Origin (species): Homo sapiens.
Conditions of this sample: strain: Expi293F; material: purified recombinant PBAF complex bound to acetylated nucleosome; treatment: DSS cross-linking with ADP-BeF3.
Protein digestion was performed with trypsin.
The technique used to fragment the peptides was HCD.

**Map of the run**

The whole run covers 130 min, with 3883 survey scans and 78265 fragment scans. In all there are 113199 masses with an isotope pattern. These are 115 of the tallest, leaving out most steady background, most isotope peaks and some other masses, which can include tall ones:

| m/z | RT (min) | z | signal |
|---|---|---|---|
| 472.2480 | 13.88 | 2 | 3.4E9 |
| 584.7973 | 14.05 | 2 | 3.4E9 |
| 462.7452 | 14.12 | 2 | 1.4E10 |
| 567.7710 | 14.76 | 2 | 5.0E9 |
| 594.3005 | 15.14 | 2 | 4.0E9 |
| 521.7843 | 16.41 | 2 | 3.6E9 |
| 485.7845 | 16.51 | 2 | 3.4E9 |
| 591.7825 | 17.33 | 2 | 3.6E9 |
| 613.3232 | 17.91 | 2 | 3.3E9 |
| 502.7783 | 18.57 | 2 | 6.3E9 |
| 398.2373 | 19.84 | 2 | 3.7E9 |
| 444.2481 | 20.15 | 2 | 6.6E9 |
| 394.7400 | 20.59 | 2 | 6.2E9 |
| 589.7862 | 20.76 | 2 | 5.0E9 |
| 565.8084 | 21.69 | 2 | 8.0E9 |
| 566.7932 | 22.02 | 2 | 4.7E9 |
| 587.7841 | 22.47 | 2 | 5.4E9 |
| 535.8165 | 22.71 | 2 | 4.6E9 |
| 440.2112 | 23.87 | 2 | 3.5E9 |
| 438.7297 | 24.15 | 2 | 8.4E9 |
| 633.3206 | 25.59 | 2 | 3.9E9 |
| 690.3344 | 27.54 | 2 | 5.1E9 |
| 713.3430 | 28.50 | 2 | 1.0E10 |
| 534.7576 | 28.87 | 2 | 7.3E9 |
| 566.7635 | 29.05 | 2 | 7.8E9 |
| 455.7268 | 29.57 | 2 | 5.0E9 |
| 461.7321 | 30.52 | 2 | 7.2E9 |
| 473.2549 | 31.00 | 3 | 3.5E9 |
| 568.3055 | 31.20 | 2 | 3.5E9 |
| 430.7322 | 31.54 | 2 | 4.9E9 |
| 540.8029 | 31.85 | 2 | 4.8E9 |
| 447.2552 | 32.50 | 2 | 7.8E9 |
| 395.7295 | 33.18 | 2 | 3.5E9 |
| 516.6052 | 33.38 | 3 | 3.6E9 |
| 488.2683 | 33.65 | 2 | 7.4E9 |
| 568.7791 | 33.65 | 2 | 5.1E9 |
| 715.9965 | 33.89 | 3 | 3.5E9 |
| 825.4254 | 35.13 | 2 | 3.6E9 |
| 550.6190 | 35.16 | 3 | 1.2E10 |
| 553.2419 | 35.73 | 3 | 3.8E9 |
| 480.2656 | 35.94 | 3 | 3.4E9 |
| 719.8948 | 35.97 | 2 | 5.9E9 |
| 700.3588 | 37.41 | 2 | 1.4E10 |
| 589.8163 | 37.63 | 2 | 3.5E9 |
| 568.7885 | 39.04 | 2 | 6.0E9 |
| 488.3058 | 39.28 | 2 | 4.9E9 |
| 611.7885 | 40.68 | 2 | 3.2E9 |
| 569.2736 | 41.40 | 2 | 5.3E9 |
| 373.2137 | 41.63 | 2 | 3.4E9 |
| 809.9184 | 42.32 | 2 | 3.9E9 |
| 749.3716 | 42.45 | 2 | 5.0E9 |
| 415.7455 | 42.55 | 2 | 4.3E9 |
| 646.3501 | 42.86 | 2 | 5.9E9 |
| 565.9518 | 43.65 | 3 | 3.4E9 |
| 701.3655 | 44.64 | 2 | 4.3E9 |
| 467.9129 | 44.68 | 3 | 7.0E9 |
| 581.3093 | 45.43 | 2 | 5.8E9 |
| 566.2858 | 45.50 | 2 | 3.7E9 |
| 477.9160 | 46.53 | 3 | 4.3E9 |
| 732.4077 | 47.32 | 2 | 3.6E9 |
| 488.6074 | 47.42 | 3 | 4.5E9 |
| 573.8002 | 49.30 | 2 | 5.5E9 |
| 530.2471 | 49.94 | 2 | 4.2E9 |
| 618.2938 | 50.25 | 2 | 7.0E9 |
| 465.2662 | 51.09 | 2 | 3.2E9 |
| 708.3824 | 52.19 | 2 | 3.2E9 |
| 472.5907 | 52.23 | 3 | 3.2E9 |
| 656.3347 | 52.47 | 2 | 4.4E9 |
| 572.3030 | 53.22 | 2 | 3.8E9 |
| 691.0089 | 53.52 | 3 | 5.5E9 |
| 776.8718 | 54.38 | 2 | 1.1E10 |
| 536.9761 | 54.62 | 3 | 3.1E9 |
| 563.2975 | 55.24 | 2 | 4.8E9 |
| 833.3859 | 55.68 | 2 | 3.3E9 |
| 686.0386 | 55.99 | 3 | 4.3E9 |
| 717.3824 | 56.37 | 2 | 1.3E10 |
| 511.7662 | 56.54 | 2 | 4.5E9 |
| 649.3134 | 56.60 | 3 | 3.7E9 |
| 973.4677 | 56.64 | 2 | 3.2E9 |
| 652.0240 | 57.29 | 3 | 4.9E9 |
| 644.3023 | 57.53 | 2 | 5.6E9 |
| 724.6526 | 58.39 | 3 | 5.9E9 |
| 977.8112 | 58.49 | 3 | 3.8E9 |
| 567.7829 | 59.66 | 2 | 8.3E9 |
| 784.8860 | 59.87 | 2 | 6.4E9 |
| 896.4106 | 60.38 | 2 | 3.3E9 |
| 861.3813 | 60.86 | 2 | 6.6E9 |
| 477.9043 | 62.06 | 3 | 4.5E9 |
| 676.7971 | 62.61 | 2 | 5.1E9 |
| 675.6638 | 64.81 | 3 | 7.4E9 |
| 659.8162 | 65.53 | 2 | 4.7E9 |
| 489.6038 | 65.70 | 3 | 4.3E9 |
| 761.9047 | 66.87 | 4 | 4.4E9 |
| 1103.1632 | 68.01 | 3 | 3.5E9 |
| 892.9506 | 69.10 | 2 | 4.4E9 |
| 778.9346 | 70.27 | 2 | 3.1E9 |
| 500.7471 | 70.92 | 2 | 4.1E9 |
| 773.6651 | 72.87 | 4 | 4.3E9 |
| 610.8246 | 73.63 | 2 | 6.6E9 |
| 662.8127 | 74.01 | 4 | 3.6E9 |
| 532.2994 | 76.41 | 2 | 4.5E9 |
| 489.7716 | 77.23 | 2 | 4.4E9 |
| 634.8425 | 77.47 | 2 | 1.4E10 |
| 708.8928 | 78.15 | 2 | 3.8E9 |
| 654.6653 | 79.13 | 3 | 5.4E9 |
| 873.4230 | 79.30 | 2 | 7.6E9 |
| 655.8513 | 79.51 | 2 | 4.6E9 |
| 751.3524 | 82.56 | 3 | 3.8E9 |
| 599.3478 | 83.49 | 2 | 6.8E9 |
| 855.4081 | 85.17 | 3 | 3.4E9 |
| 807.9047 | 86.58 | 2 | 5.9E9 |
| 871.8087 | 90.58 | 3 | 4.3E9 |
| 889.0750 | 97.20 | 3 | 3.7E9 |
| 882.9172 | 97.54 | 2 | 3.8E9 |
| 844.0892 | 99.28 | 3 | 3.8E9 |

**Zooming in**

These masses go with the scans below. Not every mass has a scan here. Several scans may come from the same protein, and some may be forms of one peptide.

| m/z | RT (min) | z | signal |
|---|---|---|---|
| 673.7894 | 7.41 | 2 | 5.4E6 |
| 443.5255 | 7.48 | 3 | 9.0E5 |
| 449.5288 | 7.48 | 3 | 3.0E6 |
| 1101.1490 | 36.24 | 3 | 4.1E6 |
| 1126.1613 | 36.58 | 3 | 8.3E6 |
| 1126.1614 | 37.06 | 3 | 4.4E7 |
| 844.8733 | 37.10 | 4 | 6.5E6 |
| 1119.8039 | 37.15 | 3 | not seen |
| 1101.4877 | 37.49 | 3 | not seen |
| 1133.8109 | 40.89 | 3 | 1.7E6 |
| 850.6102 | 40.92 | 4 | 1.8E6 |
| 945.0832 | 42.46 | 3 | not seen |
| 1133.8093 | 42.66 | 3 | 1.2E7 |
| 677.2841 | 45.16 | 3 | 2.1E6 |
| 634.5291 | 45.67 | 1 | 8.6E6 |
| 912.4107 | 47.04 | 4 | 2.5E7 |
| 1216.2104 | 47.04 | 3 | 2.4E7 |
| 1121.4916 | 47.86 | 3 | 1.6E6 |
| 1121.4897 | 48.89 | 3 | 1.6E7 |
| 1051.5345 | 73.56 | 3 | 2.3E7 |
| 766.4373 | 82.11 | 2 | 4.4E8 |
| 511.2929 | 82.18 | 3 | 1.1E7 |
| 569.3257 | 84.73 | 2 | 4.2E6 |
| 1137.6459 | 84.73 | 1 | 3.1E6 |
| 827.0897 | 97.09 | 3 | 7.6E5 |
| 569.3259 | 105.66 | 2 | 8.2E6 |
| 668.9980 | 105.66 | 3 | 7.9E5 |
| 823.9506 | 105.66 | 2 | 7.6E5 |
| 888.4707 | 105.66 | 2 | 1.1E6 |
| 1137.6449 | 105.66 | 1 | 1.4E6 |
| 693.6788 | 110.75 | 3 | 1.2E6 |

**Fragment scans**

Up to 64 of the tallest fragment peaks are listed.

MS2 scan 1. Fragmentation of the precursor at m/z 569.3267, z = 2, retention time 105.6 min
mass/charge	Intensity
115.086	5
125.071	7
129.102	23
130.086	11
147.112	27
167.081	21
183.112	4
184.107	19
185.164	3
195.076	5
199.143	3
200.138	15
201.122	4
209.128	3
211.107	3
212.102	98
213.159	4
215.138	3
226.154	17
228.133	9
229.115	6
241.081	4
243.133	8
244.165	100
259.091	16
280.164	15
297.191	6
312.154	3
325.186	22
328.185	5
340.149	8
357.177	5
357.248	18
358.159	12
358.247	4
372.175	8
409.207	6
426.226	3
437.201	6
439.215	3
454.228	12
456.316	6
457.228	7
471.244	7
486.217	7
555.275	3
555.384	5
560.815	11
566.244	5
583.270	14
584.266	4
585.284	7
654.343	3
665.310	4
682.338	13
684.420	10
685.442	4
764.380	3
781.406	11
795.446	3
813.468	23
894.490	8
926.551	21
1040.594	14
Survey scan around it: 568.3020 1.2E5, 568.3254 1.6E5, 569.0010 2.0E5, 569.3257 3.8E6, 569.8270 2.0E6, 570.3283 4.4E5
Peptide candidates:
- PNIEEVVLPK	99%
From: SWI/SNF complex subunit SMARCC1 (SMARCC1, Q92922)
Fragment assignments:
129.102 y1-18
130.086 y1-17
147.112 y1
184.107 a2
185.164 internal-VL-28
195.076 b2-17
199.143 internal-VV
200.138 internal-NI-28
201.122 internal-EV-28
211.107 internal-EV-18
212.102 b2
213.159 internal-VL
215.138 internal-IE-28
226.154 y2-18
228.133 internal-NI
229.115 internal-EV
241.081 internal-EE-18
243.133 internal-IE
244.165 y2
259.091 internal-EE
297.191 a3
325.186 b3
328.185 internal-EVV
340.149 internal-EEV-18
357.177 internal-NIE
357.248 y3
358.159 internal-EEV
372.175 internal-IEE
437.201 b4-17
454.228 b4
456.316 y4
457.228 internal-EEVV
471.244 internal-IEEV
486.217 internal-NIEE
555.275 a5
555.384 y5
560.815 precursor-17^2
566.244 b5-17
583.270 b5
654.343 a6
665.310 b6-17
682.338 b6
684.420 y6
764.380 b7-17
781.406 b7
813.468 y7
894.490 b8
926.551 y8
1040.594 y9

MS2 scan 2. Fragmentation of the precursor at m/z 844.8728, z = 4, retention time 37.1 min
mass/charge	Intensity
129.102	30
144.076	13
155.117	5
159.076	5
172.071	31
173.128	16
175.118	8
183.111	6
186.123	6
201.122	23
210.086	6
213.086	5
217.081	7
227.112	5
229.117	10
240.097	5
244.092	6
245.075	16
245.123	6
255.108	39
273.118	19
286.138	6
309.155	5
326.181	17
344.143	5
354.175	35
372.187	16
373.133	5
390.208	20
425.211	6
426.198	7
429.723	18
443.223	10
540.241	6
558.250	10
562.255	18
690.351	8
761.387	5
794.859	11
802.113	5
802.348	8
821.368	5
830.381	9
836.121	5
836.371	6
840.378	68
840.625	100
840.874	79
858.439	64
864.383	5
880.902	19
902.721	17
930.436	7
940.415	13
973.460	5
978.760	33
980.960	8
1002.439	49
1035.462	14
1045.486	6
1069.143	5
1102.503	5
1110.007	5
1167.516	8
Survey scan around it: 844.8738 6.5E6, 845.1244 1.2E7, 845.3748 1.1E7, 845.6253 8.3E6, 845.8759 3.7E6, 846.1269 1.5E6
Peptide candidates:
- (cam)-GGTVADLDEQDEETVTAGGKEDEDPAKGDQSR	75%
From: SWI/SNF complex subunit SMARCC1 (SMARCC1, Q92922), if the peptide is right
Fragment assignments:
144.076 a2
159.076 internal-GT
172.071 b2
173.128 internal-TV-28
175.118 y1
183.111 internal-TV-18
186.123 internal-GK
201.122 internal-TV
213.086 internal-DP
217.081 internal-DE-28
229.117 internal-DL
244.092 internal-QD
245.075 internal-DE
245.123 a3
255.108 b3-18
273.118 b3
286.138 internal-VAD
344.143 internal-DLD
354.175 b4-18
372.187 b4
373.133 internal-DEQ
390.208 y3
425.211 b5-18
429.723 y8^2
443.223 b5
540.241 b6-18
558.250 b6
562.255 y5
690.351 y6
761.387 y7
794.859 y15^2
802.113 y30^4
821.368 y23^3
830.381 y16^2
840.378 precursor-18^4
840.625 precursor-17^4
840.874 precursor-17^4 iso1
858.439 y8
864.383 y24^3
880.902 y17^2
902.721 y25^3
930.436 y18^2
940.415 y26^3
973.460 y9
978.760 y27^3
980.960 y19^2
1002.439 y28^3
1035.462 y29^3
1045.486 y20^2
1069.143 y30^3
1102.503 y10
1110.007 y21^2
1167.516 y22^2

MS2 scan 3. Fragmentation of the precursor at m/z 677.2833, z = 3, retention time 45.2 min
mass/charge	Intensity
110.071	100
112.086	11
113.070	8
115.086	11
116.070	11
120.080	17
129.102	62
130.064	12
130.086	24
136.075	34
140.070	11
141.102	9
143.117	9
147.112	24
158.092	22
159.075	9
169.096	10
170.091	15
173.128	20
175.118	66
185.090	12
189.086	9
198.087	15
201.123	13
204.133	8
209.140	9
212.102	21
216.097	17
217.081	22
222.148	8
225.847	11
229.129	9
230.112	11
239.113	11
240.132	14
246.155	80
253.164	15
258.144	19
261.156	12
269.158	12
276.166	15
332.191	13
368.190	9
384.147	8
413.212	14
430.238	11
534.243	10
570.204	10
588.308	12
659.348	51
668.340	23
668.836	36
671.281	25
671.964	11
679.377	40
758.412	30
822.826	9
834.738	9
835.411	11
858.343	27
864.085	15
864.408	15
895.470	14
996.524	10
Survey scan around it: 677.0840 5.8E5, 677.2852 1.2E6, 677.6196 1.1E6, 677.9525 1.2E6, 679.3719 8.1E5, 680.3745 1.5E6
Peptide candidates:
- GGTVADLDEQDEETVTAGGK with a calcium ion in place of two protons (+37.947 Da); the site is not settled	40%
From: SWI/SNF complex subunit SMARCC1 (SMARCC1, Q92922), if the peptide is right
Fragment assignments:
129.102 y1-18
130.086 y1-17
147.112 y1
198.087 b3-18
204.133 y2
216.097 b3
258.144 y6-17^2
261.156 y3
332.191 y4
368.190 b5-18
671.281 precursor-18^3
822.826 y15^2
858.343 y16^2

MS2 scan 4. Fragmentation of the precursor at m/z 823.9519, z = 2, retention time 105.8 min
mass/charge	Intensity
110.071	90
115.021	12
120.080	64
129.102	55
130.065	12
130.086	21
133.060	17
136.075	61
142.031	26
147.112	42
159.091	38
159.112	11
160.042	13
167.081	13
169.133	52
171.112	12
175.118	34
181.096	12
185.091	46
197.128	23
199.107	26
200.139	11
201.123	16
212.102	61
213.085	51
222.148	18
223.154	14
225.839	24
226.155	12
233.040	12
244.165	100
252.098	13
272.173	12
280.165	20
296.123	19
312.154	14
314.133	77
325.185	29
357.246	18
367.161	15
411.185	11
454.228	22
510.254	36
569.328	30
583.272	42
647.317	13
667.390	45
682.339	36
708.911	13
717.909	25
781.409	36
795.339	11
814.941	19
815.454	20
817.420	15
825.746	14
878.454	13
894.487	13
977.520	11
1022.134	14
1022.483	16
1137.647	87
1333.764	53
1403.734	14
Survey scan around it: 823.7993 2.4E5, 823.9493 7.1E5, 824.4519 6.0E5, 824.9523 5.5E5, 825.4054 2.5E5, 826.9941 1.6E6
Compared with scan 1, this peptide measures about 509.25 Da heavier. The two peak together, so the shorter may have broken off the longer in the ion source. Shared peaks include that scan's y1, y2 and y3. Shifted by that mass: that scan's b8 to 1403.734 (b13 here).
Peptide candidates:
- DPTPVPNIEEVVLPK	99%
From: SWI/SNF complex subunit SMARCC1 (SMARCC1, Q92922)
Fragment assignments:
129.102 y1-18
130.086 y1-17
147.112 y1
169.133 internal-PV-28
171.112 internal-PT-28
181.096 internal-PT-18
185.091 a2
197.128 internal-PV
199.107 internal-PT
212.102 internal-PN
213.085 b2
226.155 y2-18
244.165 y2
296.123 b3-18
314.133 b3
325.185 internal-PNI
357.246 y3
411.185 b4
454.228 internal-PNIE
510.254 b5
569.328 y10^2
583.272 internal-PNIEE
667.390 y12^2
682.339 internal-PNIEEV
708.911 y13-18^2
717.909 y13^2
814.941 precursor-18^2
1137.647 y10
1333.764 y12
1403.734 b13

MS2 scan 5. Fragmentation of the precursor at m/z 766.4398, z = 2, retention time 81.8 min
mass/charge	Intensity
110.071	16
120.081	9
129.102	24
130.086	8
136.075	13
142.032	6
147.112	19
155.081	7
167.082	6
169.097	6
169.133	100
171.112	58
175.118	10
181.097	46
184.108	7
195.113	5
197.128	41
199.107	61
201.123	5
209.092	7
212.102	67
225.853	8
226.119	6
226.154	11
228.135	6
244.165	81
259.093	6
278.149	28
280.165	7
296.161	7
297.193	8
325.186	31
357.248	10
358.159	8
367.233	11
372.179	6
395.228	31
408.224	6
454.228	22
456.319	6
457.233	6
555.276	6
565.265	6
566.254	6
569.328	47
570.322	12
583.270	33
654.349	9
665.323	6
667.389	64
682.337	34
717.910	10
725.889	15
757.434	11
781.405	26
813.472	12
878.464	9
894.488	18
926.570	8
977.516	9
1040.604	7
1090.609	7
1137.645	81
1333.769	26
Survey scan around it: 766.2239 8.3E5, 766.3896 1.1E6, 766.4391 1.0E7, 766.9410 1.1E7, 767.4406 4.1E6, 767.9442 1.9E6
Against scan 4, this peptide measures about 115.02 Da lighter. Recurring here: that scan's y1, y2, y3, y10, y10^2, y12, y12^2 and y13^2. Shifted by that mass: scan 4's b3 to 199.107 (b2 here), b4 to 296.161 (b3 here), b5 to 395.228 (b4 here).
Peptide candidates:
- PTPVPNIEEVVLPK	99%
From: SWI/SNF complex subunit SMARCC1 (SMARCC1, Q92922)
Fragment assignments:
129.102 y1-18
130.086 y1-17
147.112 y1
169.133 internal-PV-28
171.112 a2
181.097 b2-18
184.108 internal-PN-28
197.128 internal-PV
199.107 b2
212.102 internal-PN
226.154 y2-18
228.135 internal-NI
244.165 y2
259.093 internal-EE
278.149 b3-18
296.161 b3
325.186 internal-PNI
357.248 y3
358.159 internal-EEV
367.233 a4
395.228 b4
408.224 internal-PVPN
454.228 internal-PNIE
456.319 y4
569.328 y10^2
583.270 internal-PNIEE
667.389 y12^2
682.337 internal-PNIEEV
717.910 y13^2
757.434 precursor-18^2
813.472 y7
1040.604 y9
1137.645 y10
1333.769 y12

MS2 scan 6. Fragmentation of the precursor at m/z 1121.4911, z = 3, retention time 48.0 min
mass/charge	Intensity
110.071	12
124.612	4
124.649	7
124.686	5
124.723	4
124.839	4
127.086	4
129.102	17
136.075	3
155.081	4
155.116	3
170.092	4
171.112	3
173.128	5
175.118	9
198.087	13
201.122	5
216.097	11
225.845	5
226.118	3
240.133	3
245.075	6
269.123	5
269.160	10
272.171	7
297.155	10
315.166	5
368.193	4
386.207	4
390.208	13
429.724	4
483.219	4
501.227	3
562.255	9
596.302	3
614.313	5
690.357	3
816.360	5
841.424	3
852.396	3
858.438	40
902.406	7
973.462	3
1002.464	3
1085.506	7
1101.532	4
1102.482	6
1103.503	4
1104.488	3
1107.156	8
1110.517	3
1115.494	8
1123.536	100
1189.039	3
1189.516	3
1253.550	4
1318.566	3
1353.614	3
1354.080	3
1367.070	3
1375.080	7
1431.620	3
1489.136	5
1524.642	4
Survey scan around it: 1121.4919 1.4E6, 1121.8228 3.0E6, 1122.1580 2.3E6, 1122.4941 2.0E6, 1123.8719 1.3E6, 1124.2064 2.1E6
Peptide candidates:
- GGTVADLDEQDEETVTAGGK(carb)EDEDPAKGDQSR	35%
From: SWI/SNF complex subunit SMARCC1 (SMARCC1, Q92922), if the peptide is right
Fragment assignments:
171.112 internal-VA
173.128 internal-TV-28
175.118 y1
198.087 b3-18
201.122 internal-TV
216.097 b3
245.075 internal-DE
297.155 b4-18
315.166 b4
368.193 b5-18
390.208 y3
429.724 y8^2
483.219 b6-18
501.227 b6
562.255 y5
596.302 b7-18
614.313 b7
690.357 y6
816.360 y15^2
858.438 y8
902.406 y17^2
973.462 y9
1002.464 y19^2
1102.482 y31^3
1115.494 precursor-18^3
1375.080 y25^2
1431.620 y26^2
1489.136 y27^2
1524.642 y28^2

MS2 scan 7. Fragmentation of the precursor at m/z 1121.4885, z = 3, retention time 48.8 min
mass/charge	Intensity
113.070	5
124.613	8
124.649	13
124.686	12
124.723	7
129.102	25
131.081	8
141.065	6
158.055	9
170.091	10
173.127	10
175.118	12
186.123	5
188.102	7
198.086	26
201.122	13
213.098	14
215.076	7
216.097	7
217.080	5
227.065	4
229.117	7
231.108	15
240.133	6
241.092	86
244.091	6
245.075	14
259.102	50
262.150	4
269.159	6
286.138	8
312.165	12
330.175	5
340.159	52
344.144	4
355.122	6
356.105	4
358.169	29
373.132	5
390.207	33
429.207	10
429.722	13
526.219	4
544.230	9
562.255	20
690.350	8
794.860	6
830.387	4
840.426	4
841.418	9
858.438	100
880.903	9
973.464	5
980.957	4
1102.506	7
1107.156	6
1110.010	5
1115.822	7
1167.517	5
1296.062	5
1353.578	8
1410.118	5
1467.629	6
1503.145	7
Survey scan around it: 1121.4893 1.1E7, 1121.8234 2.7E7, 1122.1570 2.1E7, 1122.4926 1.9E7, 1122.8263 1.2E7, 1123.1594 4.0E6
Peptide candidates:
- (carb)-GGTVADLDEQDEETVTAGGKEDEDPAKGDQSR	90%
From: SWI/SNF complex subunit SMARCC1 (SMARCC1, Q92922)
Fragment assignments:
158.055 b2
173.127 internal-TV-28
175.118 y1
186.123 internal-GK
188.102 internal-QS-28
198.086 internal-QS-18
201.122 internal-TV
216.097 internal-QS
217.080 internal-DE-28
227.065 internal-DE-18
229.117 internal-DL
231.108 a3
241.092 b3-18
244.091 internal-QD
245.075 internal-DE
259.102 b3
262.150 y2
286.138 internal-VAD
330.175 a4
340.159 b4-18
344.144 internal-DLD
355.122 internal-DEQ-18
358.169 b4
373.132 internal-DEQ
390.207 y3
429.207 b5
429.722 y8^2
526.219 b6-18
544.230 b6
562.255 y5
690.350 y6
794.860 y15^2
840.426 y8-18
841.418 y8-17
858.438 y8
880.903 y17^2
973.464 y9
980.957 y19^2
1102.506 y10
1110.010 y21^2
1115.822 precursor-17^3
1167.517 y22^2
1296.062 y24^2
1353.578 y25^2
1410.118 y26^2
1467.629 y27^2
1503.145 y28^2

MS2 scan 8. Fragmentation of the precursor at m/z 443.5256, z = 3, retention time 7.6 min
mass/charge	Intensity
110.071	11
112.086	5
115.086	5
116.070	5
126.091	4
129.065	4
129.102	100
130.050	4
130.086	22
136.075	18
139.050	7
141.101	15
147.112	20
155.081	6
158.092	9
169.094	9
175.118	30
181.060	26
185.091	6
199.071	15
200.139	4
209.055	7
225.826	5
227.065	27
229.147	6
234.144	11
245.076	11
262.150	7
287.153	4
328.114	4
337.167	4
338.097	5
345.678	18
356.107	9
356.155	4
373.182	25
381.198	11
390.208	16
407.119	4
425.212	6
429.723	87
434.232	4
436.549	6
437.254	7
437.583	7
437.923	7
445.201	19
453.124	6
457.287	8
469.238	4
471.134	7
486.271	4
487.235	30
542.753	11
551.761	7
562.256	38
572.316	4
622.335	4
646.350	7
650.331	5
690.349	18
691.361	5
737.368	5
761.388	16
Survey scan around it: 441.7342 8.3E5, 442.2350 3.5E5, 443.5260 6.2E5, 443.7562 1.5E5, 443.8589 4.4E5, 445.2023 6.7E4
Peptide candidates:
- EDE(-h2o)DPAKGDQSR	40%
- ED(-h2o)EDPAKGDQSR	35%
- E(-h2o)DEDPAKGDQSR	10%
Localization is not certain.
From: SWI/SNF complex subunit SMARCC1 (SMARCC1, Q92922)
Fragment assignments (top candidate):
112.086 imm. R-17
158.092 y1-17
175.118 y1
200.139 internal-AK
227.065 b2-18
245.076 b2
262.150 y2
328.114 a3
337.167 y6-17^2
338.097 b3-18
345.678 y6^2
356.107 b3
373.182 y3-17
381.198 y7^2
390.208 y3
429.723 y8^2
453.124 b4-18
469.238 internal-PAKGD
471.134 b4
487.235 y9^2
542.753 y10^2
562.256 y5
690.349 y6
761.388 y7

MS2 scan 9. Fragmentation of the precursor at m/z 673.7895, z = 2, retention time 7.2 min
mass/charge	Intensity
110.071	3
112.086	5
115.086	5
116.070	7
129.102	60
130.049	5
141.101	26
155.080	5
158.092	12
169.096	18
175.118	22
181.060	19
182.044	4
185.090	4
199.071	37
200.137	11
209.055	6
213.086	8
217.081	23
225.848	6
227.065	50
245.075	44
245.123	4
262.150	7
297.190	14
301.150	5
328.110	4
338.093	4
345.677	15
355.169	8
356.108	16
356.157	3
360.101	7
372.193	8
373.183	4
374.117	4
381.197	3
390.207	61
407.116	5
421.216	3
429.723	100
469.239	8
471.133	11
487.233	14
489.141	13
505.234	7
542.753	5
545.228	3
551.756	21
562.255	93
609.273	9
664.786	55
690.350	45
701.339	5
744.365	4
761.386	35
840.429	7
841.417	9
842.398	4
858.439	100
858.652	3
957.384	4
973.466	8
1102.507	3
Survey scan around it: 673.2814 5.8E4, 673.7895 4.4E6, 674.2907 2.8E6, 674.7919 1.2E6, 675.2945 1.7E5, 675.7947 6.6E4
Against scan 7, the neutral mass is about 2015.88 Da lighter. Shared peaks include scan 7's y2, y3, y5, y6, y8, y8^2, y9 and y10.
Peptide candidates:
- EDEDPAKGDQSR	99%
From: SWI/SNF complex subunit SMARCC1 (SMARCC1, Q92922)
Fragment assignments:
112.086 imm. R-17
141.101 internal-PA-28
158.092 y1-17
169.096 internal-PA
175.118 y1
185.090 internal-DP-28
200.137 internal-AK
213.086 internal-DP
217.081 a2
227.065 b2-18
245.075 b2
245.123 y2-17
262.150 y2
297.190 internal-PAK
301.150 internal-KGD
345.677 y6^2
356.108 b3-18
360.101 internal-DED
372.193 y3-18
373.183 y3-17
374.117 b3
381.197 y7^2
390.207 y3
429.723 y8^2
469.239 internal-PAKGD
471.133 b4-18
487.233 y9^2
489.141 b4
505.234 y4
542.753 y10-18^2
545.228 y5-17
551.756 y10^2
562.255 y5
609.273 y11^2
664.786 precursor-18^2
690.350 y6
744.365 y7-17
761.386 y7
840.429 y8-18
841.417 y8-17
858.439 y8
957.384 b9
973.466 y9
1102.507 y10

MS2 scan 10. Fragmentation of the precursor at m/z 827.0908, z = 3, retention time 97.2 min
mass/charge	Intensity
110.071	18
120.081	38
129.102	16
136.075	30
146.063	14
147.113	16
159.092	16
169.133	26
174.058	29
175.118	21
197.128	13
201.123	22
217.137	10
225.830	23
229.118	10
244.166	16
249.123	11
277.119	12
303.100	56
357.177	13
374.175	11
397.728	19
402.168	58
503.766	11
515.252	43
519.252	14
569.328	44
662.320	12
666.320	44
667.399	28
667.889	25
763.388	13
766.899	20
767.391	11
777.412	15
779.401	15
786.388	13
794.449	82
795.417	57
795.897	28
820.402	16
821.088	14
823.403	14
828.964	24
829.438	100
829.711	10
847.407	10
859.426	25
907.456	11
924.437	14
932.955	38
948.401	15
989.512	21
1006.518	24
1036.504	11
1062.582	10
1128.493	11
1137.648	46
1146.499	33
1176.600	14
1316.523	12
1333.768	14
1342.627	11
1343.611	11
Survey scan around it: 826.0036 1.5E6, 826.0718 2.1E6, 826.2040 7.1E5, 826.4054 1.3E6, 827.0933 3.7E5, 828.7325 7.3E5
Compared with scan 4, this peptide measures about 832.36 Da heavier. Shared peaks include that scan's y1, y2, y10, y10^2, y12 and y12^2. Moved by the same mass: that scan's b3 to 1146.499 (b10 here), b5 to 1342.627 (b12 here).
Peptide candidates:
- DLTKDMEDPTPVPNIEEVVLPK	85%
From: SWI/SNF complex subunit SMARCC1 (SMARCC1, Q92922)
Fragment assignments:
129.102 y1-18
147.113 y1
201.123 a2
229.118 b2
244.166 y2
569.328 y10^2
667.399 y12^2
821.088 precursor-18^3
948.401 b8
1128.493 b10-18
1137.648 y10
1146.499 b10
1333.768 y12
1342.627 b12

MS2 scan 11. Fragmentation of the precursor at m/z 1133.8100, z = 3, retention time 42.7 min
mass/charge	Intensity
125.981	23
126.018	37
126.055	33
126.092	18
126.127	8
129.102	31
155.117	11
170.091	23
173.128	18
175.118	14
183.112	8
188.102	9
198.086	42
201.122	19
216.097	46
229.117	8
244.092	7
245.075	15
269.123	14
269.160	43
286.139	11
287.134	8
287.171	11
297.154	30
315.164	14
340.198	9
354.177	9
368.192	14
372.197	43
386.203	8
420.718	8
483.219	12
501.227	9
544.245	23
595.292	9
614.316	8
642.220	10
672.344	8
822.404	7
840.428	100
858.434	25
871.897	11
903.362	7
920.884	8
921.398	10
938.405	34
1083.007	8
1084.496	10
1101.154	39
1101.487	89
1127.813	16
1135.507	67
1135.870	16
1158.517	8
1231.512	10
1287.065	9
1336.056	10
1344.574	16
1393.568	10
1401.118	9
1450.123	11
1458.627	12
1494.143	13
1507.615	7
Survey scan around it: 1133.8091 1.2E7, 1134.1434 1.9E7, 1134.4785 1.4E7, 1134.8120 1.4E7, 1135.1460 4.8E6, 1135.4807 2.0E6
Peptide candidates:
- GGTVADLDEQDEETVTAGGKEDEDPAKGDQS(ph)R	85%
From: SWI/SNF complex subunit SMARCC1 (SMARCC1, Q92922)
Fragment assignments:
173.128 internal-TV-28
175.118 y1
183.112 internal-TV-18
188.102 a3
198.086 b3-18
201.122 internal-TV
216.097 b3
229.117 internal-DL
244.092 internal-QD
245.075 internal-DE
286.139 internal-VAD
287.134 internal-TAGG
287.171 a4
297.154 b4-18
315.164 b4
368.192 b5-18
372.197 y3-98
386.203 b5
420.718 y8-98^2
483.219 b6-18
501.227 b6
544.245 y5-98
614.316 b7
642.220 y5
672.344 y6-98
840.428 y8-98
871.897 y17-98^2
920.884 y17^2
938.405 y8
1084.496 y10-98
1101.154 precursor-98^3
1101.487 precursor-98^3 iso1
1127.813 precursor-18^3
1158.517 y22-98^2
1231.512 b24^2
1287.065 y24-98^2
1336.056 y24^2
1344.574 y25-98^2
1393.568 y25^2
1401.118 y26-98^2
1450.123 y26^2
1458.627 y27-98^2
1494.143 y28-98^2
1507.615 y27^2

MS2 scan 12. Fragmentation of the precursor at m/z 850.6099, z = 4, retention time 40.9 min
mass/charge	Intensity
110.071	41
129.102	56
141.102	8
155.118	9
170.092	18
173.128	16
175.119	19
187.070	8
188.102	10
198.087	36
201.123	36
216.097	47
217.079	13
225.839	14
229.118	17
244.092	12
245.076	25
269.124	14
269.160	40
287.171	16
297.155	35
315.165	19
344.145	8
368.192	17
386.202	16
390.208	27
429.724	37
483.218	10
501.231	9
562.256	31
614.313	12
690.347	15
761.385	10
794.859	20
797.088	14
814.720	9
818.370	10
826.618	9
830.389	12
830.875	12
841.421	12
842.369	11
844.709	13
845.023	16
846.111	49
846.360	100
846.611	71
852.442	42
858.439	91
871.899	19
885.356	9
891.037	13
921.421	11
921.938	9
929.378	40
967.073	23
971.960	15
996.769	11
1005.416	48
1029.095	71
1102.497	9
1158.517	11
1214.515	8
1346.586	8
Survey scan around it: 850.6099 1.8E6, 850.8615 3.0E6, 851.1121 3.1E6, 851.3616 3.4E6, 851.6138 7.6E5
The same neutral mass as scan 11, in a different charge state, but 2 min earlier. A modification may sit on another residue here, which would move the fragments between the two sites. Recurring here: that scan's b3, b4, b5, b6, b7 and y1.
Peptide candidates:
- GGTVADLDEQDEETVT(ph)AGGKEDEDPAKGDQSR	95%
From: SWI/SNF complex subunit SMARCC1 (SMARCC1, Q92922)
Fragment assignments:
173.128 internal-TV-28
175.119 y1
187.070 internal-AD
188.102 a3
198.087 b3-18
201.123 internal-TV
216.097 b3
217.079 internal-DE-28
229.118 internal-DL
244.092 internal-QD
245.076 internal-DE
287.171 a4
297.155 b4-18
315.165 b4
344.145 internal-DLD
368.192 b5-18
386.202 b5
390.208 y3
429.724 y8^2
483.218 b6-18
501.231 b6
562.256 y5
614.313 b7
690.347 y6
761.385 y7
794.859 y15^2
830.389 y16^2
841.421 y8-17
846.111 precursor-18^4
846.360 precursor-17^4
846.611 precursor-17^4 iso1
858.439 y8
871.899 y17-98^2
891.037 y24^3
921.421 y18-98^2
929.378 y25^3
967.073 y26^3
971.960 y19-98^2
1005.416 y27^3
1029.095 y28^3
1102.497 y10
1158.517 y22-98^2
1346.586 y12

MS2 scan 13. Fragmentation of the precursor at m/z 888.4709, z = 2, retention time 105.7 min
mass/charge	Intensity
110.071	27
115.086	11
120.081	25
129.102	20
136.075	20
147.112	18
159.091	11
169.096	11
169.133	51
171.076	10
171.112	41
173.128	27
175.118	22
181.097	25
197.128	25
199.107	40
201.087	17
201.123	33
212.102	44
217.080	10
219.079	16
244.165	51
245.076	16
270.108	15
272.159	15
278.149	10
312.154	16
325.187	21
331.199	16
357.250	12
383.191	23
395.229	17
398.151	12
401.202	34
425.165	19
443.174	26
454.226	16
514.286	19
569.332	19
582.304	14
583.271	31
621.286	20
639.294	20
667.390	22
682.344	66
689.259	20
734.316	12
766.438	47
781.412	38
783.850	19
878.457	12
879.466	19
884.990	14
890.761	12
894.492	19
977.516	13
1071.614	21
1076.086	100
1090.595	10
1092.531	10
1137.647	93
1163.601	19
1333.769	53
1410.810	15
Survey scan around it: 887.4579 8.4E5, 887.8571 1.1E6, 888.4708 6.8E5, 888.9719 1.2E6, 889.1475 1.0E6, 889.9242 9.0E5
Relative to scan 4, this peptide measures about 129.04 Da heavier. The two peak together, so the shorter may have broken off the longer in the ion source. The peaks in common include that scan's y1, y2, y3, y10, y10^2, y12 and y12^2. Shifted by that mass: scan 4's b3 to 443.174 (b4 here), b5 to 639.294 (b6 here).
Peptide candidates:
- EDPTPVPNIEEVVLPK	90%
From: SWI/SNF complex subunit SMARCC1 (SMARCC1, Q92922)
Fragment assignments:
129.102 y1-18
147.112 y1
217.080 a2
244.165 y2
245.076 b2
325.187 internal-PNI
357.250 y3
395.229 internal-PTPV
425.165 b4-18
443.174 b4
454.226 internal-PNIE
569.332 y10^2
583.271 internal-PNIEE
621.286 b6-18
639.294 b6
667.390 y12^2
766.438 y14^2
879.466 precursor-18^2
1092.531 b10
1137.647 y10
1333.769 y12

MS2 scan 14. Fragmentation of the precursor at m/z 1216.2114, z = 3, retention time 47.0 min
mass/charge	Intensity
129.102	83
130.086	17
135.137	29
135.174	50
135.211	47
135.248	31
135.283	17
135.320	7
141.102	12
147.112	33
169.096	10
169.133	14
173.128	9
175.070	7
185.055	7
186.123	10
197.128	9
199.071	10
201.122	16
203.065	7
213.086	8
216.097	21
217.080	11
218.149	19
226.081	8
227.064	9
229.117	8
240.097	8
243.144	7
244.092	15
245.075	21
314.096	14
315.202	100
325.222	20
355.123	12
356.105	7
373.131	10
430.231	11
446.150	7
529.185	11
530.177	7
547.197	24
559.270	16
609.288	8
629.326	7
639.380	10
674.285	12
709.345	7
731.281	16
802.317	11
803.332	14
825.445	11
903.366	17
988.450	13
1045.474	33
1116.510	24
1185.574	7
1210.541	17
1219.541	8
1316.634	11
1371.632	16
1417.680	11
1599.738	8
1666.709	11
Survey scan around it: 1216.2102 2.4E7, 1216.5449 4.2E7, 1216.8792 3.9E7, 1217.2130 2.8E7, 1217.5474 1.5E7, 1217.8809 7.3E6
Peptide candidates:
- DSENTPVKGGTVADLDEQDEETVTAGGKEDEDPAK	99%
From: SWI/SNF complex subunit SMARCC1 (SMARCC1, Q92922)
Fragment assignments:
129.102 y1-18
130.086 y1-17
141.102 internal-PA-28
147.112 y1
169.096 internal-PA
169.133 internal-PV-28
175.070 a2
185.055 b2-18
186.123 internal-KG
197.128 internal-PV
199.071 internal-SE-18
201.122 y2-17
203.065 b2
213.086 internal-DP
216.097 internal-NT
217.080 internal-SE
218.149 y2
226.081 internal-EN-18
227.064 internal-DE-18
229.117 internal-DL
243.144 internal-KGG
244.092 internal-EN
245.075 internal-DE
314.096 b3-18
315.202 y3
325.222 internal-PVK
355.123 internal-DEQ-18
373.131 internal-DEQ
430.231 y4
446.150 b4
529.185 b5-18
530.177 b5-17
547.197 b5
559.270 y5
609.288 y12^2
709.345 y14^2
803.332 y7
988.450 y9
1045.474 y10
1116.510 y11
1185.574 b12
1210.541 precursor-17^3
1316.634 y13
1371.632 b14
1417.680 y14
1599.738 b16
1666.709 b32^2

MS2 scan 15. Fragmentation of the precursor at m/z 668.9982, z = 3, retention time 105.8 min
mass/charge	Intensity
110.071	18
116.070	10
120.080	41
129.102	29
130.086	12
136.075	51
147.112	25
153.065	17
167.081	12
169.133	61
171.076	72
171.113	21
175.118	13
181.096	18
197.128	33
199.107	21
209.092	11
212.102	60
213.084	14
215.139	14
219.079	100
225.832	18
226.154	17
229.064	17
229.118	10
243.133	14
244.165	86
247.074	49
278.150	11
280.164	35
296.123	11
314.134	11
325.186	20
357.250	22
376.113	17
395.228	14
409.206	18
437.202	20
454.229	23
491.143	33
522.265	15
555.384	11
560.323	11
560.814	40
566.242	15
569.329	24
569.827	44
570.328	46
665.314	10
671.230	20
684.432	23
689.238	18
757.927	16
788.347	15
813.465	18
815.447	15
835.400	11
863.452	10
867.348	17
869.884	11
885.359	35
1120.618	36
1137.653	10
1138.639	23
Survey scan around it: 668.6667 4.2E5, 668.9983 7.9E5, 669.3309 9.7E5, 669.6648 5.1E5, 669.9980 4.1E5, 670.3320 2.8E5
Against scan 13, this peptide measures about 229.05 Da heavier. The peaks in common include that scan's y1, y2 and y3.
Peptide candidates:
- DMEDPTPVPN(-nh3)IEEVVLPK	70%
From: SWI/SNF complex subunit SMARCC1 (SMARCC1, Q92922), if the peptide is right
Fragment assignments:
129.102 y1-18
130.086 y1-17
147.112 y1
219.079 a2
226.154 y2-18
229.064 b2-18
244.165 y2
247.074 b2
296.123 internal-DPT-18
314.134 internal-DPT
357.250 y3
376.113 b3
395.228 internal-PTPV
437.202 internal-PN(-nh3)IE
491.143 b4
555.384 y5
560.814 y10^2
566.242 internal-PN(-nh3)IEE
665.314 internal-PN(-nh3)IEEV
671.230 b6-18
684.432 y6
689.238 b6
757.927 y14^2
813.465 y7
815.447 y15^2
867.348 b8-18
885.359 b8
1120.618 y10

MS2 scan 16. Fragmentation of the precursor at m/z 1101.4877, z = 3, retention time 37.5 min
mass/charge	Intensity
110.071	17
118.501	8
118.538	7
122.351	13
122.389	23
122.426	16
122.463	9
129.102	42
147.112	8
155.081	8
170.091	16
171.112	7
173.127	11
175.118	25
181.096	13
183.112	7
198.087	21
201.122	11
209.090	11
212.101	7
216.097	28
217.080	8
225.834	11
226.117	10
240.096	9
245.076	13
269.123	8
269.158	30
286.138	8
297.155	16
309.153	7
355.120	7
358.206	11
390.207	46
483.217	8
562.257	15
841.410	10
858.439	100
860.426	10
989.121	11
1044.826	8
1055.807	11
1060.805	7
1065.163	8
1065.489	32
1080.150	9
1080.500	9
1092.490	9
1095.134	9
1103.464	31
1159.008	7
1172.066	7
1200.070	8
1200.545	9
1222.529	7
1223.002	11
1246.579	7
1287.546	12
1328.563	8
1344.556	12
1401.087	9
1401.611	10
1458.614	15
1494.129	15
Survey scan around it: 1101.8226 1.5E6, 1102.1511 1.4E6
Peptide candidates: no reliable match

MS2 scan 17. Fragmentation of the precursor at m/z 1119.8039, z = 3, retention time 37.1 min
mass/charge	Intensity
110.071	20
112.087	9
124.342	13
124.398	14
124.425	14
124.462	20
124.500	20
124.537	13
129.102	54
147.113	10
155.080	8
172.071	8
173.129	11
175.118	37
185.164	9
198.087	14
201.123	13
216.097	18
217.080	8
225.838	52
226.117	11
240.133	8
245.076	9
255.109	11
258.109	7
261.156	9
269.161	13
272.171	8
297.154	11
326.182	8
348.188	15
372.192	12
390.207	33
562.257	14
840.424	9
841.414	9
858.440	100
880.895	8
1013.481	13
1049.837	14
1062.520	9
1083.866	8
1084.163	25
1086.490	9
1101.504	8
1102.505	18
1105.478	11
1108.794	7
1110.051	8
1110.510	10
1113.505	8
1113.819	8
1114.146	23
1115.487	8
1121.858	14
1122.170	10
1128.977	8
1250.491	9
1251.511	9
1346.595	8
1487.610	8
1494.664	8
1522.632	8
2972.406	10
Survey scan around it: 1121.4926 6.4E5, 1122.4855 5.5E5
Peptide candidates:
- GGTVADLDEQDEETVTAGGKEDEDPAKGDQSR, carrying a calcium ion in place of two protons (+37.947 Da) at an undetermined site	40%
From: SWI/SNF complex subunit SMARCC1 (SMARCC1, Q92922), if the peptide is right
Fragment assignments:
112.087 imm. R-17
175.118 y1
198.087 b3-18
216.097 b3
297.154 b4-18
390.207 y3
562.257 y5
840.424 y8-18
841.414 y8-17
858.440 y8
1102.505 y10
1128.977 y21^2
1250.491 b24^2

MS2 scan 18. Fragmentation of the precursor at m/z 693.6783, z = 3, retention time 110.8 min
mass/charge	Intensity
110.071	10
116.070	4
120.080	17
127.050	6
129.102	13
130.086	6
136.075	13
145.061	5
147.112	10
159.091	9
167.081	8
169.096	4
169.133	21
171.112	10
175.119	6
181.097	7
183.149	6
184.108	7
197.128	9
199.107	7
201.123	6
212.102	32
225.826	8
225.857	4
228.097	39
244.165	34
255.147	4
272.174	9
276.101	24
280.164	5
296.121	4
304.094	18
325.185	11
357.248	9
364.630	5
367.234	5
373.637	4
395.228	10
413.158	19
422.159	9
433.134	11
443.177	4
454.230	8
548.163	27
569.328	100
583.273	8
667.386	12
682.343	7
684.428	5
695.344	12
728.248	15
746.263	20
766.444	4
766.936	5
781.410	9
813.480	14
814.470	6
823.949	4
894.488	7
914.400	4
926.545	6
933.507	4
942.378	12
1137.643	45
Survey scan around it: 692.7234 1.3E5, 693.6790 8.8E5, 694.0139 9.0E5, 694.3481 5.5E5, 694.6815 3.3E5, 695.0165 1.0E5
Compared with scan 13, the neutral mass is about 303.09 Da heavier. Recurring here: scan 13's y1, y2, y3, y10, y10^2, y12^2 and y14^2. Moved by the same mass: that scan's b2 to 548.163 (b4 here), b4 to 746.263 (b6 here), b6 to 942.378 (b8 here).
Peptide candidates:
- (cam)-DMEDPTPVPNIEEVVLPK	60%
- DM(cam)EDPTPVPNIEEVVLPK	5%
- D(cam)MEDPTPVPNIEEVVLPK	5%
Localization is not certain.
From: SWI/SNF complex subunit SMARCC1 (SMARCC1, Q92922), if the peptide is right
Fragment assignments (top candidate):
129.102 y1-18
130.086 y1-17
145.061 a1
147.112 y1
169.133 internal-PV-28
171.112 internal-PT-28
181.097 internal-PT-18
184.108 internal-PN-28
197.128 internal-PV
199.107 internal-PT
212.102 internal-PN
244.165 y2
276.101 a2
304.094 b2
325.185 internal-PNI
357.248 y3
395.228 internal-PTPV
433.134 b3
443.177 internal-EDPT
454.230 internal-PNIE
548.163 b4
569.328 y10^2
583.273 internal-PNIEE
667.386 y12^2
684.428 y6
728.248 b6-18
746.263 b6
766.444 y14^2
813.480 y7
823.949 y15^2
926.545 y8
942.378 b8
1137.643 y10

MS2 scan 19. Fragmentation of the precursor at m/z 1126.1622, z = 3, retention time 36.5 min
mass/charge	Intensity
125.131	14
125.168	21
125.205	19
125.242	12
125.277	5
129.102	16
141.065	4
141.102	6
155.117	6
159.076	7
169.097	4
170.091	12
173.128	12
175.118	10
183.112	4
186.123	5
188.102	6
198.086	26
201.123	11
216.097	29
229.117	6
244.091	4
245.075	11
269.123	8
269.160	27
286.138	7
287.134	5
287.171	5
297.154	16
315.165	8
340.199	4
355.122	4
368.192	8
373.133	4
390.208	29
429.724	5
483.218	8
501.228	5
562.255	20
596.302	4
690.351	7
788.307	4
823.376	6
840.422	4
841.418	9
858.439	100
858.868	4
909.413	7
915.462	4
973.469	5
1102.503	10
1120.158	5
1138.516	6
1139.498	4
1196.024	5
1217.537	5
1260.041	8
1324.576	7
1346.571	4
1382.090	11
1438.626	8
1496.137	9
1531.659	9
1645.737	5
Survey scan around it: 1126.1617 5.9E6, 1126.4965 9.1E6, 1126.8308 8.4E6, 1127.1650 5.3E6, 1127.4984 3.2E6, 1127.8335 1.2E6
Against scan 7, the neutral mass is about 14.02 Da heavier. Shared peaks include that scan's y1, y3, y5, y6, y8, y8^2, y9 and y10.
Peptide candidates:
- GGTVADLDEQDEETVTAGGK(cam)EDEDPAKGDQSR	70%
From: SWI/SNF complex subunit SMARCC1 (SMARCC1, Q92922), if the peptide is right
Fragment assignments:
141.065 internal-GT-18
141.102 internal-PA-28
159.076 internal-GT
169.097 internal-PA
173.128 internal-TV-28
175.118 y1
183.112 internal-TV-18
186.123 internal-KG
188.102 a3
198.086 b3-18
201.123 internal-TV
216.097 b3
229.117 internal-DL
244.091 internal-QD
245.075 internal-DE
286.138 internal-VAD
287.134 internal-TAGG
287.171 a4
297.154 b4-18
315.165 b4
355.122 internal-DEQ-18
368.192 b5-18
373.133 internal-DEQ
390.208 y3
429.724 y8^2
483.218 b6-18
501.228 b6
562.255 y5
596.302 b7-18
690.351 y6
823.376 y15^2
840.422 y8-18
841.418 y8-17
858.439 y8
909.413 y17^2
973.469 y9
1102.503 y10
1120.158 precursor-18^3
1138.516 y21^2
1196.024 y22^2
1217.537 y11
1324.576 y24^2
1346.571 y12
1382.090 y25^2
1438.626 y26^2
1496.137 y27^2
1531.659 y28^2
1645.737 y15

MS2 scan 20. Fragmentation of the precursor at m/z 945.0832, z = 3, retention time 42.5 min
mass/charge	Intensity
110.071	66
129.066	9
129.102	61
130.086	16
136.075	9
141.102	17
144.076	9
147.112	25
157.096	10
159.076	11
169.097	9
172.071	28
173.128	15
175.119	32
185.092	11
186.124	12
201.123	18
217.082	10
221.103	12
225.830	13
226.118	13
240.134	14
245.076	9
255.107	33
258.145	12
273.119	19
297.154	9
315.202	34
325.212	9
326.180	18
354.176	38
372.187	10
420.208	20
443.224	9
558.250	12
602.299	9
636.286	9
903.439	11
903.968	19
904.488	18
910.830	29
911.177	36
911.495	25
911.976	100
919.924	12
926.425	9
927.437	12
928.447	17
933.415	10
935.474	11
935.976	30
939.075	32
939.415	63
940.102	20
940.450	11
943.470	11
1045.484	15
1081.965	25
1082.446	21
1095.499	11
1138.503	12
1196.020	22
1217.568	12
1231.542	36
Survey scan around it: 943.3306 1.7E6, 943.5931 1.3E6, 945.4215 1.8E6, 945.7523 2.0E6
Peptide candidates:
- (cam)-GGTVADLDEQDEETVTAGGKEDEDPAK	35%
From: SWI/SNF complex subunit SMARCC1 (SMARCC1, Q92922), if the peptide is right
Fragment assignments:
129.102 y1-18
130.086 y1-17
144.076 a2
147.112 y1
172.071 b2
201.123 y2-17
240.134 internal-GTV-18
255.107 b3-18
258.145 internal-GTV
273.119 b3
315.202 y3
354.176 b4-18
372.187 b4
443.224 b5
558.250 b6
939.075 precursor-18^3
939.415 precursor-17^3
1045.484 y10
1081.965 y20^2
1138.503 y21^2
1196.020 y22^2
1217.568 y12
1231.542 y23^2

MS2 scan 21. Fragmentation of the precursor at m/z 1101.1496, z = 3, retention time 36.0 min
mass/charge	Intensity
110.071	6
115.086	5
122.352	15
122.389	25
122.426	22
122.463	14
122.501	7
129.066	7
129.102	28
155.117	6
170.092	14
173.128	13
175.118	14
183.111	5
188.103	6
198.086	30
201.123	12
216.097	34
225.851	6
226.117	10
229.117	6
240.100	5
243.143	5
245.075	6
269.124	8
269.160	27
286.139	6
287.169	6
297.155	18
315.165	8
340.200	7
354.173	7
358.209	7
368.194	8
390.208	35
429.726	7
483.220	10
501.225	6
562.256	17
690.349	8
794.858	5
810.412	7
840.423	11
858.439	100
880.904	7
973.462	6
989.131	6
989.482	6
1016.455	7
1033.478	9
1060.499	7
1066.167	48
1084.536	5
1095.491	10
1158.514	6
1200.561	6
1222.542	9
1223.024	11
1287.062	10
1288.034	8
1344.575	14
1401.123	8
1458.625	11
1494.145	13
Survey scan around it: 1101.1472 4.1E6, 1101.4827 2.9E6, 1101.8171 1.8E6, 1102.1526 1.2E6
Peptide candidates:
- GGTVADLDEQD(-h2o)EETVTAGGKEDEDPAKGDQSR	30%
- GGTVADLDEQDEET(-h2o)VTAGGKEDEDPAKGDQSR	25%
- GGTVADLDEQDE(-h2o)ETVTAGGKEDEDPAKGDQSR	15%
- GGTVADLDEQDEE(-h2o)TVTAGGKEDEDPAKGDQSR	15%
Localization is not certain.
From: SWI/SNF complex subunit SMARCC1 (SMARCC1, Q92922)
Fragment assignments (top candidate):
129.066 internal-AG
173.128 internal-TV-28
175.118 y1
183.111 internal-TV-18
188.103 a3
198.086 b3-18
201.123 internal-TV
216.097 b3
229.117 internal-DL
243.143 internal-GGK
245.075 internal-DE
286.139 internal-VAD
287.169 a4
297.155 b4-18
315.165 b4
368.194 b5-18
390.208 y3
429.726 y8^2
483.220 b6-18
501.225 b6
562.256 y5
690.349 y6
794.858 y15^2
840.423 y8-18
858.439 y8
880.904 y17^2
973.462 y9
1158.514 y22^2
1222.542 y23^2
1287.062 y24^2
1344.575 y25^2
1401.123 y26^2
1458.625 y27^2
1494.145 y28^2

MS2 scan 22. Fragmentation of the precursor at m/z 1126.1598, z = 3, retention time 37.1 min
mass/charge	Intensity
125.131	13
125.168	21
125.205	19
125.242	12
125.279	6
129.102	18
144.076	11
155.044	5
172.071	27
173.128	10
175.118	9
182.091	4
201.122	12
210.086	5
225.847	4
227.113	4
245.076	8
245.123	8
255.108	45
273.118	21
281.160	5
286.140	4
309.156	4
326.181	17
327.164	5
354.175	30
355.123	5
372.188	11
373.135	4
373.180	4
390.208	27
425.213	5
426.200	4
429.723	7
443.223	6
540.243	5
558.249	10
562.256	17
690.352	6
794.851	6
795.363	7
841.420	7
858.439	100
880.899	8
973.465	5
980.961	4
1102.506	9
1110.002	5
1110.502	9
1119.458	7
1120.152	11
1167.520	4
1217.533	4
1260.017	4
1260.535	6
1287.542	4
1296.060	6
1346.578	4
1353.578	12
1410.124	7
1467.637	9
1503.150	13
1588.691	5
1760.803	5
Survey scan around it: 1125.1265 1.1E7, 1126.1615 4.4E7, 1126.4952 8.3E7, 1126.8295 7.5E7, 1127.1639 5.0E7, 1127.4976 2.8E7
Relative to scan 7, this peptide measures about 14.01 Da heavier. Shared peaks include scan 7's y19^2, y21^2, y22^2, y24^2, y25^2, y26^2, y27^2 and y28^2. Shifted by that mass: that scan's b2 to 172.071, b3 to 273.118, b4 to 372.188, b5 to 443.223, b6 to 558.249.
Peptide candidates:
- (cam)-GGTVADLDEQDEETVTAGGKEDEDPAKGDQSR	70%
From: SWI/SNF complex subunit SMARCC1 (SMARCC1, Q92922), if the peptide is right
Fragment assignments:
144.076 a2
172.071 b2
173.128 internal-TV-28
175.118 y1
201.122 internal-TV
245.076 internal-DE
245.123 a3
255.108 b3-18
273.118 b3
286.140 internal-VAD
354.175 b4-18
355.123 internal-DEQ-18
372.188 b4
373.135 internal-DEQ
373.180 y3-17
390.208 y3
425.213 b5-18
429.723 y8^2
443.223 b5
540.243 b6-18
558.249 b6
562.256 y5
690.352 y6
841.420 y8-17
858.439 y8
880.899 y17^2
973.465 y9
980.961 y19^2
1102.506 y10
1110.002 y21^2
1110.502 y21^2 iso1
1120.152 precursor-18^3
1167.520 y22^2
1217.533 y11
1260.017 b24^2
1296.060 y24^2
1346.578 y12
1353.578 y25^2
1410.124 y26^2
1467.637 y27^2
1503.150 y28^2
1760.803 y17

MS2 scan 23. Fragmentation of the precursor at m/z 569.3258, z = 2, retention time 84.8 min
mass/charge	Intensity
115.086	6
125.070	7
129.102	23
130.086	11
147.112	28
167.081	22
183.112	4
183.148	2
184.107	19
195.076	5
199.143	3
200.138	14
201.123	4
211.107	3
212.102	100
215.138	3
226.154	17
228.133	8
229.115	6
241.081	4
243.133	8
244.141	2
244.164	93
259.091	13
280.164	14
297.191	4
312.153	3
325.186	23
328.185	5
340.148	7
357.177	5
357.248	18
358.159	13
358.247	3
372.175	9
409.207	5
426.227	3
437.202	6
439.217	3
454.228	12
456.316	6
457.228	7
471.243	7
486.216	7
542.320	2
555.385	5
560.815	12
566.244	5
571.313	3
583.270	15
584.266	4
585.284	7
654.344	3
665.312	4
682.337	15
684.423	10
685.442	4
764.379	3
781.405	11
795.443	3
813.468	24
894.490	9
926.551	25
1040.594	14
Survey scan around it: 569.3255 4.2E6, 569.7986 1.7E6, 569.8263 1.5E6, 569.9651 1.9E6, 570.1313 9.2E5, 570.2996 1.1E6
Same precursor as scan 1, but 21 min earlier. Recurring here: scan 1's y2, y3, y4, y5, y6, y7, y8 and y9.
Peptide candidates:
- PNIEEVVLPK	99%
From: SWI/SNF complex subunit SMARCC1 (SMARCC1, Q92922)
Fragment assignments:
129.102 y1-18
130.086 y1-17
147.112 y1
184.107 a2
195.076 b2-17
199.143 internal-VV
200.138 internal-NI-28
201.123 internal-EV-28
211.107 internal-EV-18
212.102 b2
215.138 internal-IE-28
226.154 y2-18
228.133 internal-NI
229.115 internal-EV
241.081 internal-EE-18
243.133 internal-IE
244.164 y2
259.091 internal-EE
297.191 a3
325.186 b3
328.185 internal-EVV
340.148 internal-EEV-18
357.177 internal-NIE
357.248 y3
358.159 internal-EEV
372.175 internal-IEE
437.202 b4-17
454.228 b4
456.316 y4
457.228 internal-EEVV
471.243 internal-IEEV
486.216 internal-NIEE
555.385 y5
560.815 precursor-17^2
566.244 b5-17
583.270 b5
654.344 a6
665.312 b6-17
682.337 b6
684.423 y6
764.379 b7-17
781.405 b7
813.468 y7
894.490 b8
926.551 y8
1040.594 y9

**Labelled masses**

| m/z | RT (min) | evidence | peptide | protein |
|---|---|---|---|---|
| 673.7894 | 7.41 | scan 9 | EDEDPAKGDQSR | SMARCC1 |
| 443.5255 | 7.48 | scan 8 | EDE(-h2o)DPAKGDQSR (site uncertain) | SMARCC1 |
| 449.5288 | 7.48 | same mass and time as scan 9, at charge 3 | EDEDPAKGDQSR | SMARCC1 |
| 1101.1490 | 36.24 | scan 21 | GGTVADLDEQD(-h2o)EETVTAGGKEDEDPAKGDQSR (site uncertain) | SMARCC1 |
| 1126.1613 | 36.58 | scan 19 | GGTVADLDEQDEETVTAGGK(cam)EDEDPAKGDQSR (uncertain) | SMARCC1, if the peptide is right |
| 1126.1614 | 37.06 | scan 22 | (cam)-GGTVADLDEQDEETVTAGGKEDEDPAKGDQSR (uncertain) | SMARCC1, if the peptide is right |
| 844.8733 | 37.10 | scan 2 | (cam)-GGTVADLDEQDEETVTAGGKEDEDPAKGDQSR (uncertain) | SMARCC1, if the peptide is right |
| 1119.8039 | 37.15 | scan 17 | GGTVADLDEQDEETVTAGGKEDEDPAKGDQSR + a calcium ion in place of two protons (+37.947 Da) (site open) (only a guess) | SMARCC1, if the peptide is right |
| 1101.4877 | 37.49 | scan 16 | unlabelled | - |
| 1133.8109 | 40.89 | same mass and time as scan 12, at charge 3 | GGTVADLDEQDEETVT(ph)AGGKEDEDPAKGDQSR | SMARCC1 |
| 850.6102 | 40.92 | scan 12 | GGTVADLDEQDEETVT(ph)AGGKEDEDPAKGDQSR | SMARCC1 |
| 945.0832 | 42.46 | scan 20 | (cam)-GGTVADLDEQDEETVTAGGKEDEDPAK (only a guess) | SMARCC1, if the peptide is right |
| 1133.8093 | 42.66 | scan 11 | GGTVADLDEQDEETVTAGGKEDEDPAKGDQS(ph)R | SMARCC1 |
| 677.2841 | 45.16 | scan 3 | GGTVADLDEQDEETVTAGGK + a calcium ion in place of two protons (+37.947 Da) (site open) (only a guess) | SMARCC1, if the peptide is right |
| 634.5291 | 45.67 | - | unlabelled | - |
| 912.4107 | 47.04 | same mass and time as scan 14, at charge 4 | DSENTPVKGGTVADLDEQDEETVTAGGKEDEDPAK | SMARCC1 |
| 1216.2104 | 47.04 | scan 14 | DSENTPVKGGTVADLDEQDEETVTAGGKEDEDPAK | SMARCC1 |
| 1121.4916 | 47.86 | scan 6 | GGTVADLDEQDEETVTAGGK(carb)EDEDPAKGDQSR (only a guess) | SMARCC1, if the peptide is right |
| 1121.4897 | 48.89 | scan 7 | (carb)-GGTVADLDEQDEETVTAGGKEDEDPAKGDQSR | SMARCC1 |
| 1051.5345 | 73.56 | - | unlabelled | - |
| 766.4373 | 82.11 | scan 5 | PTPVPNIEEVVLPK | SMARCC1 |
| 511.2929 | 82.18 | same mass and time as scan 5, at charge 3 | PTPVPNIEEVVLPK | SMARCC1 |
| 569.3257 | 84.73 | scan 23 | PNIEEVVLPK | SMARCC1 |
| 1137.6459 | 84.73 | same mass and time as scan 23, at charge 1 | PNIEEVVLPK | SMARCC1 |
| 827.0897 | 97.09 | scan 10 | DLTKDMEDPTPVPNIEEVVLPK | SMARCC1 |
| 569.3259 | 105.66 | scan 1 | PNIEEVVLPK | SMARCC1 |
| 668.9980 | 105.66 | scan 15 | DMEDPTPVPN(-nh3)IEEVVLPK (uncertain) | SMARCC1, if the peptide is right |
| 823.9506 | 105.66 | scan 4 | DPTPVPNIEEVVLPK | SMARCC1 |
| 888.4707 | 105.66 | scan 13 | EDPTPVPNIEEVVLPK | SMARCC1 |
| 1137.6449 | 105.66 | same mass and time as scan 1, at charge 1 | PNIEEVVLPK | SMARCC1 |
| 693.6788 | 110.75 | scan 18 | (cam)-DMEDPTPVPNIEEVVLPK (uncertain) | SMARCC1, if the peptide is right |

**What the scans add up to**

- Scans 1, 4, 5, 7, 8, 9, 10, 11, 12, 13, 14, 21 and 23: 8 peptides of SWI/SNF complex subunit SMARCC1 (SMARCC1, Q92922). These scans cover residues 366-387 and 394-433 of its 1105 residues. Scans 2, 3, 6, 15, 17, 18, 19, 20 and 22 may belong here too.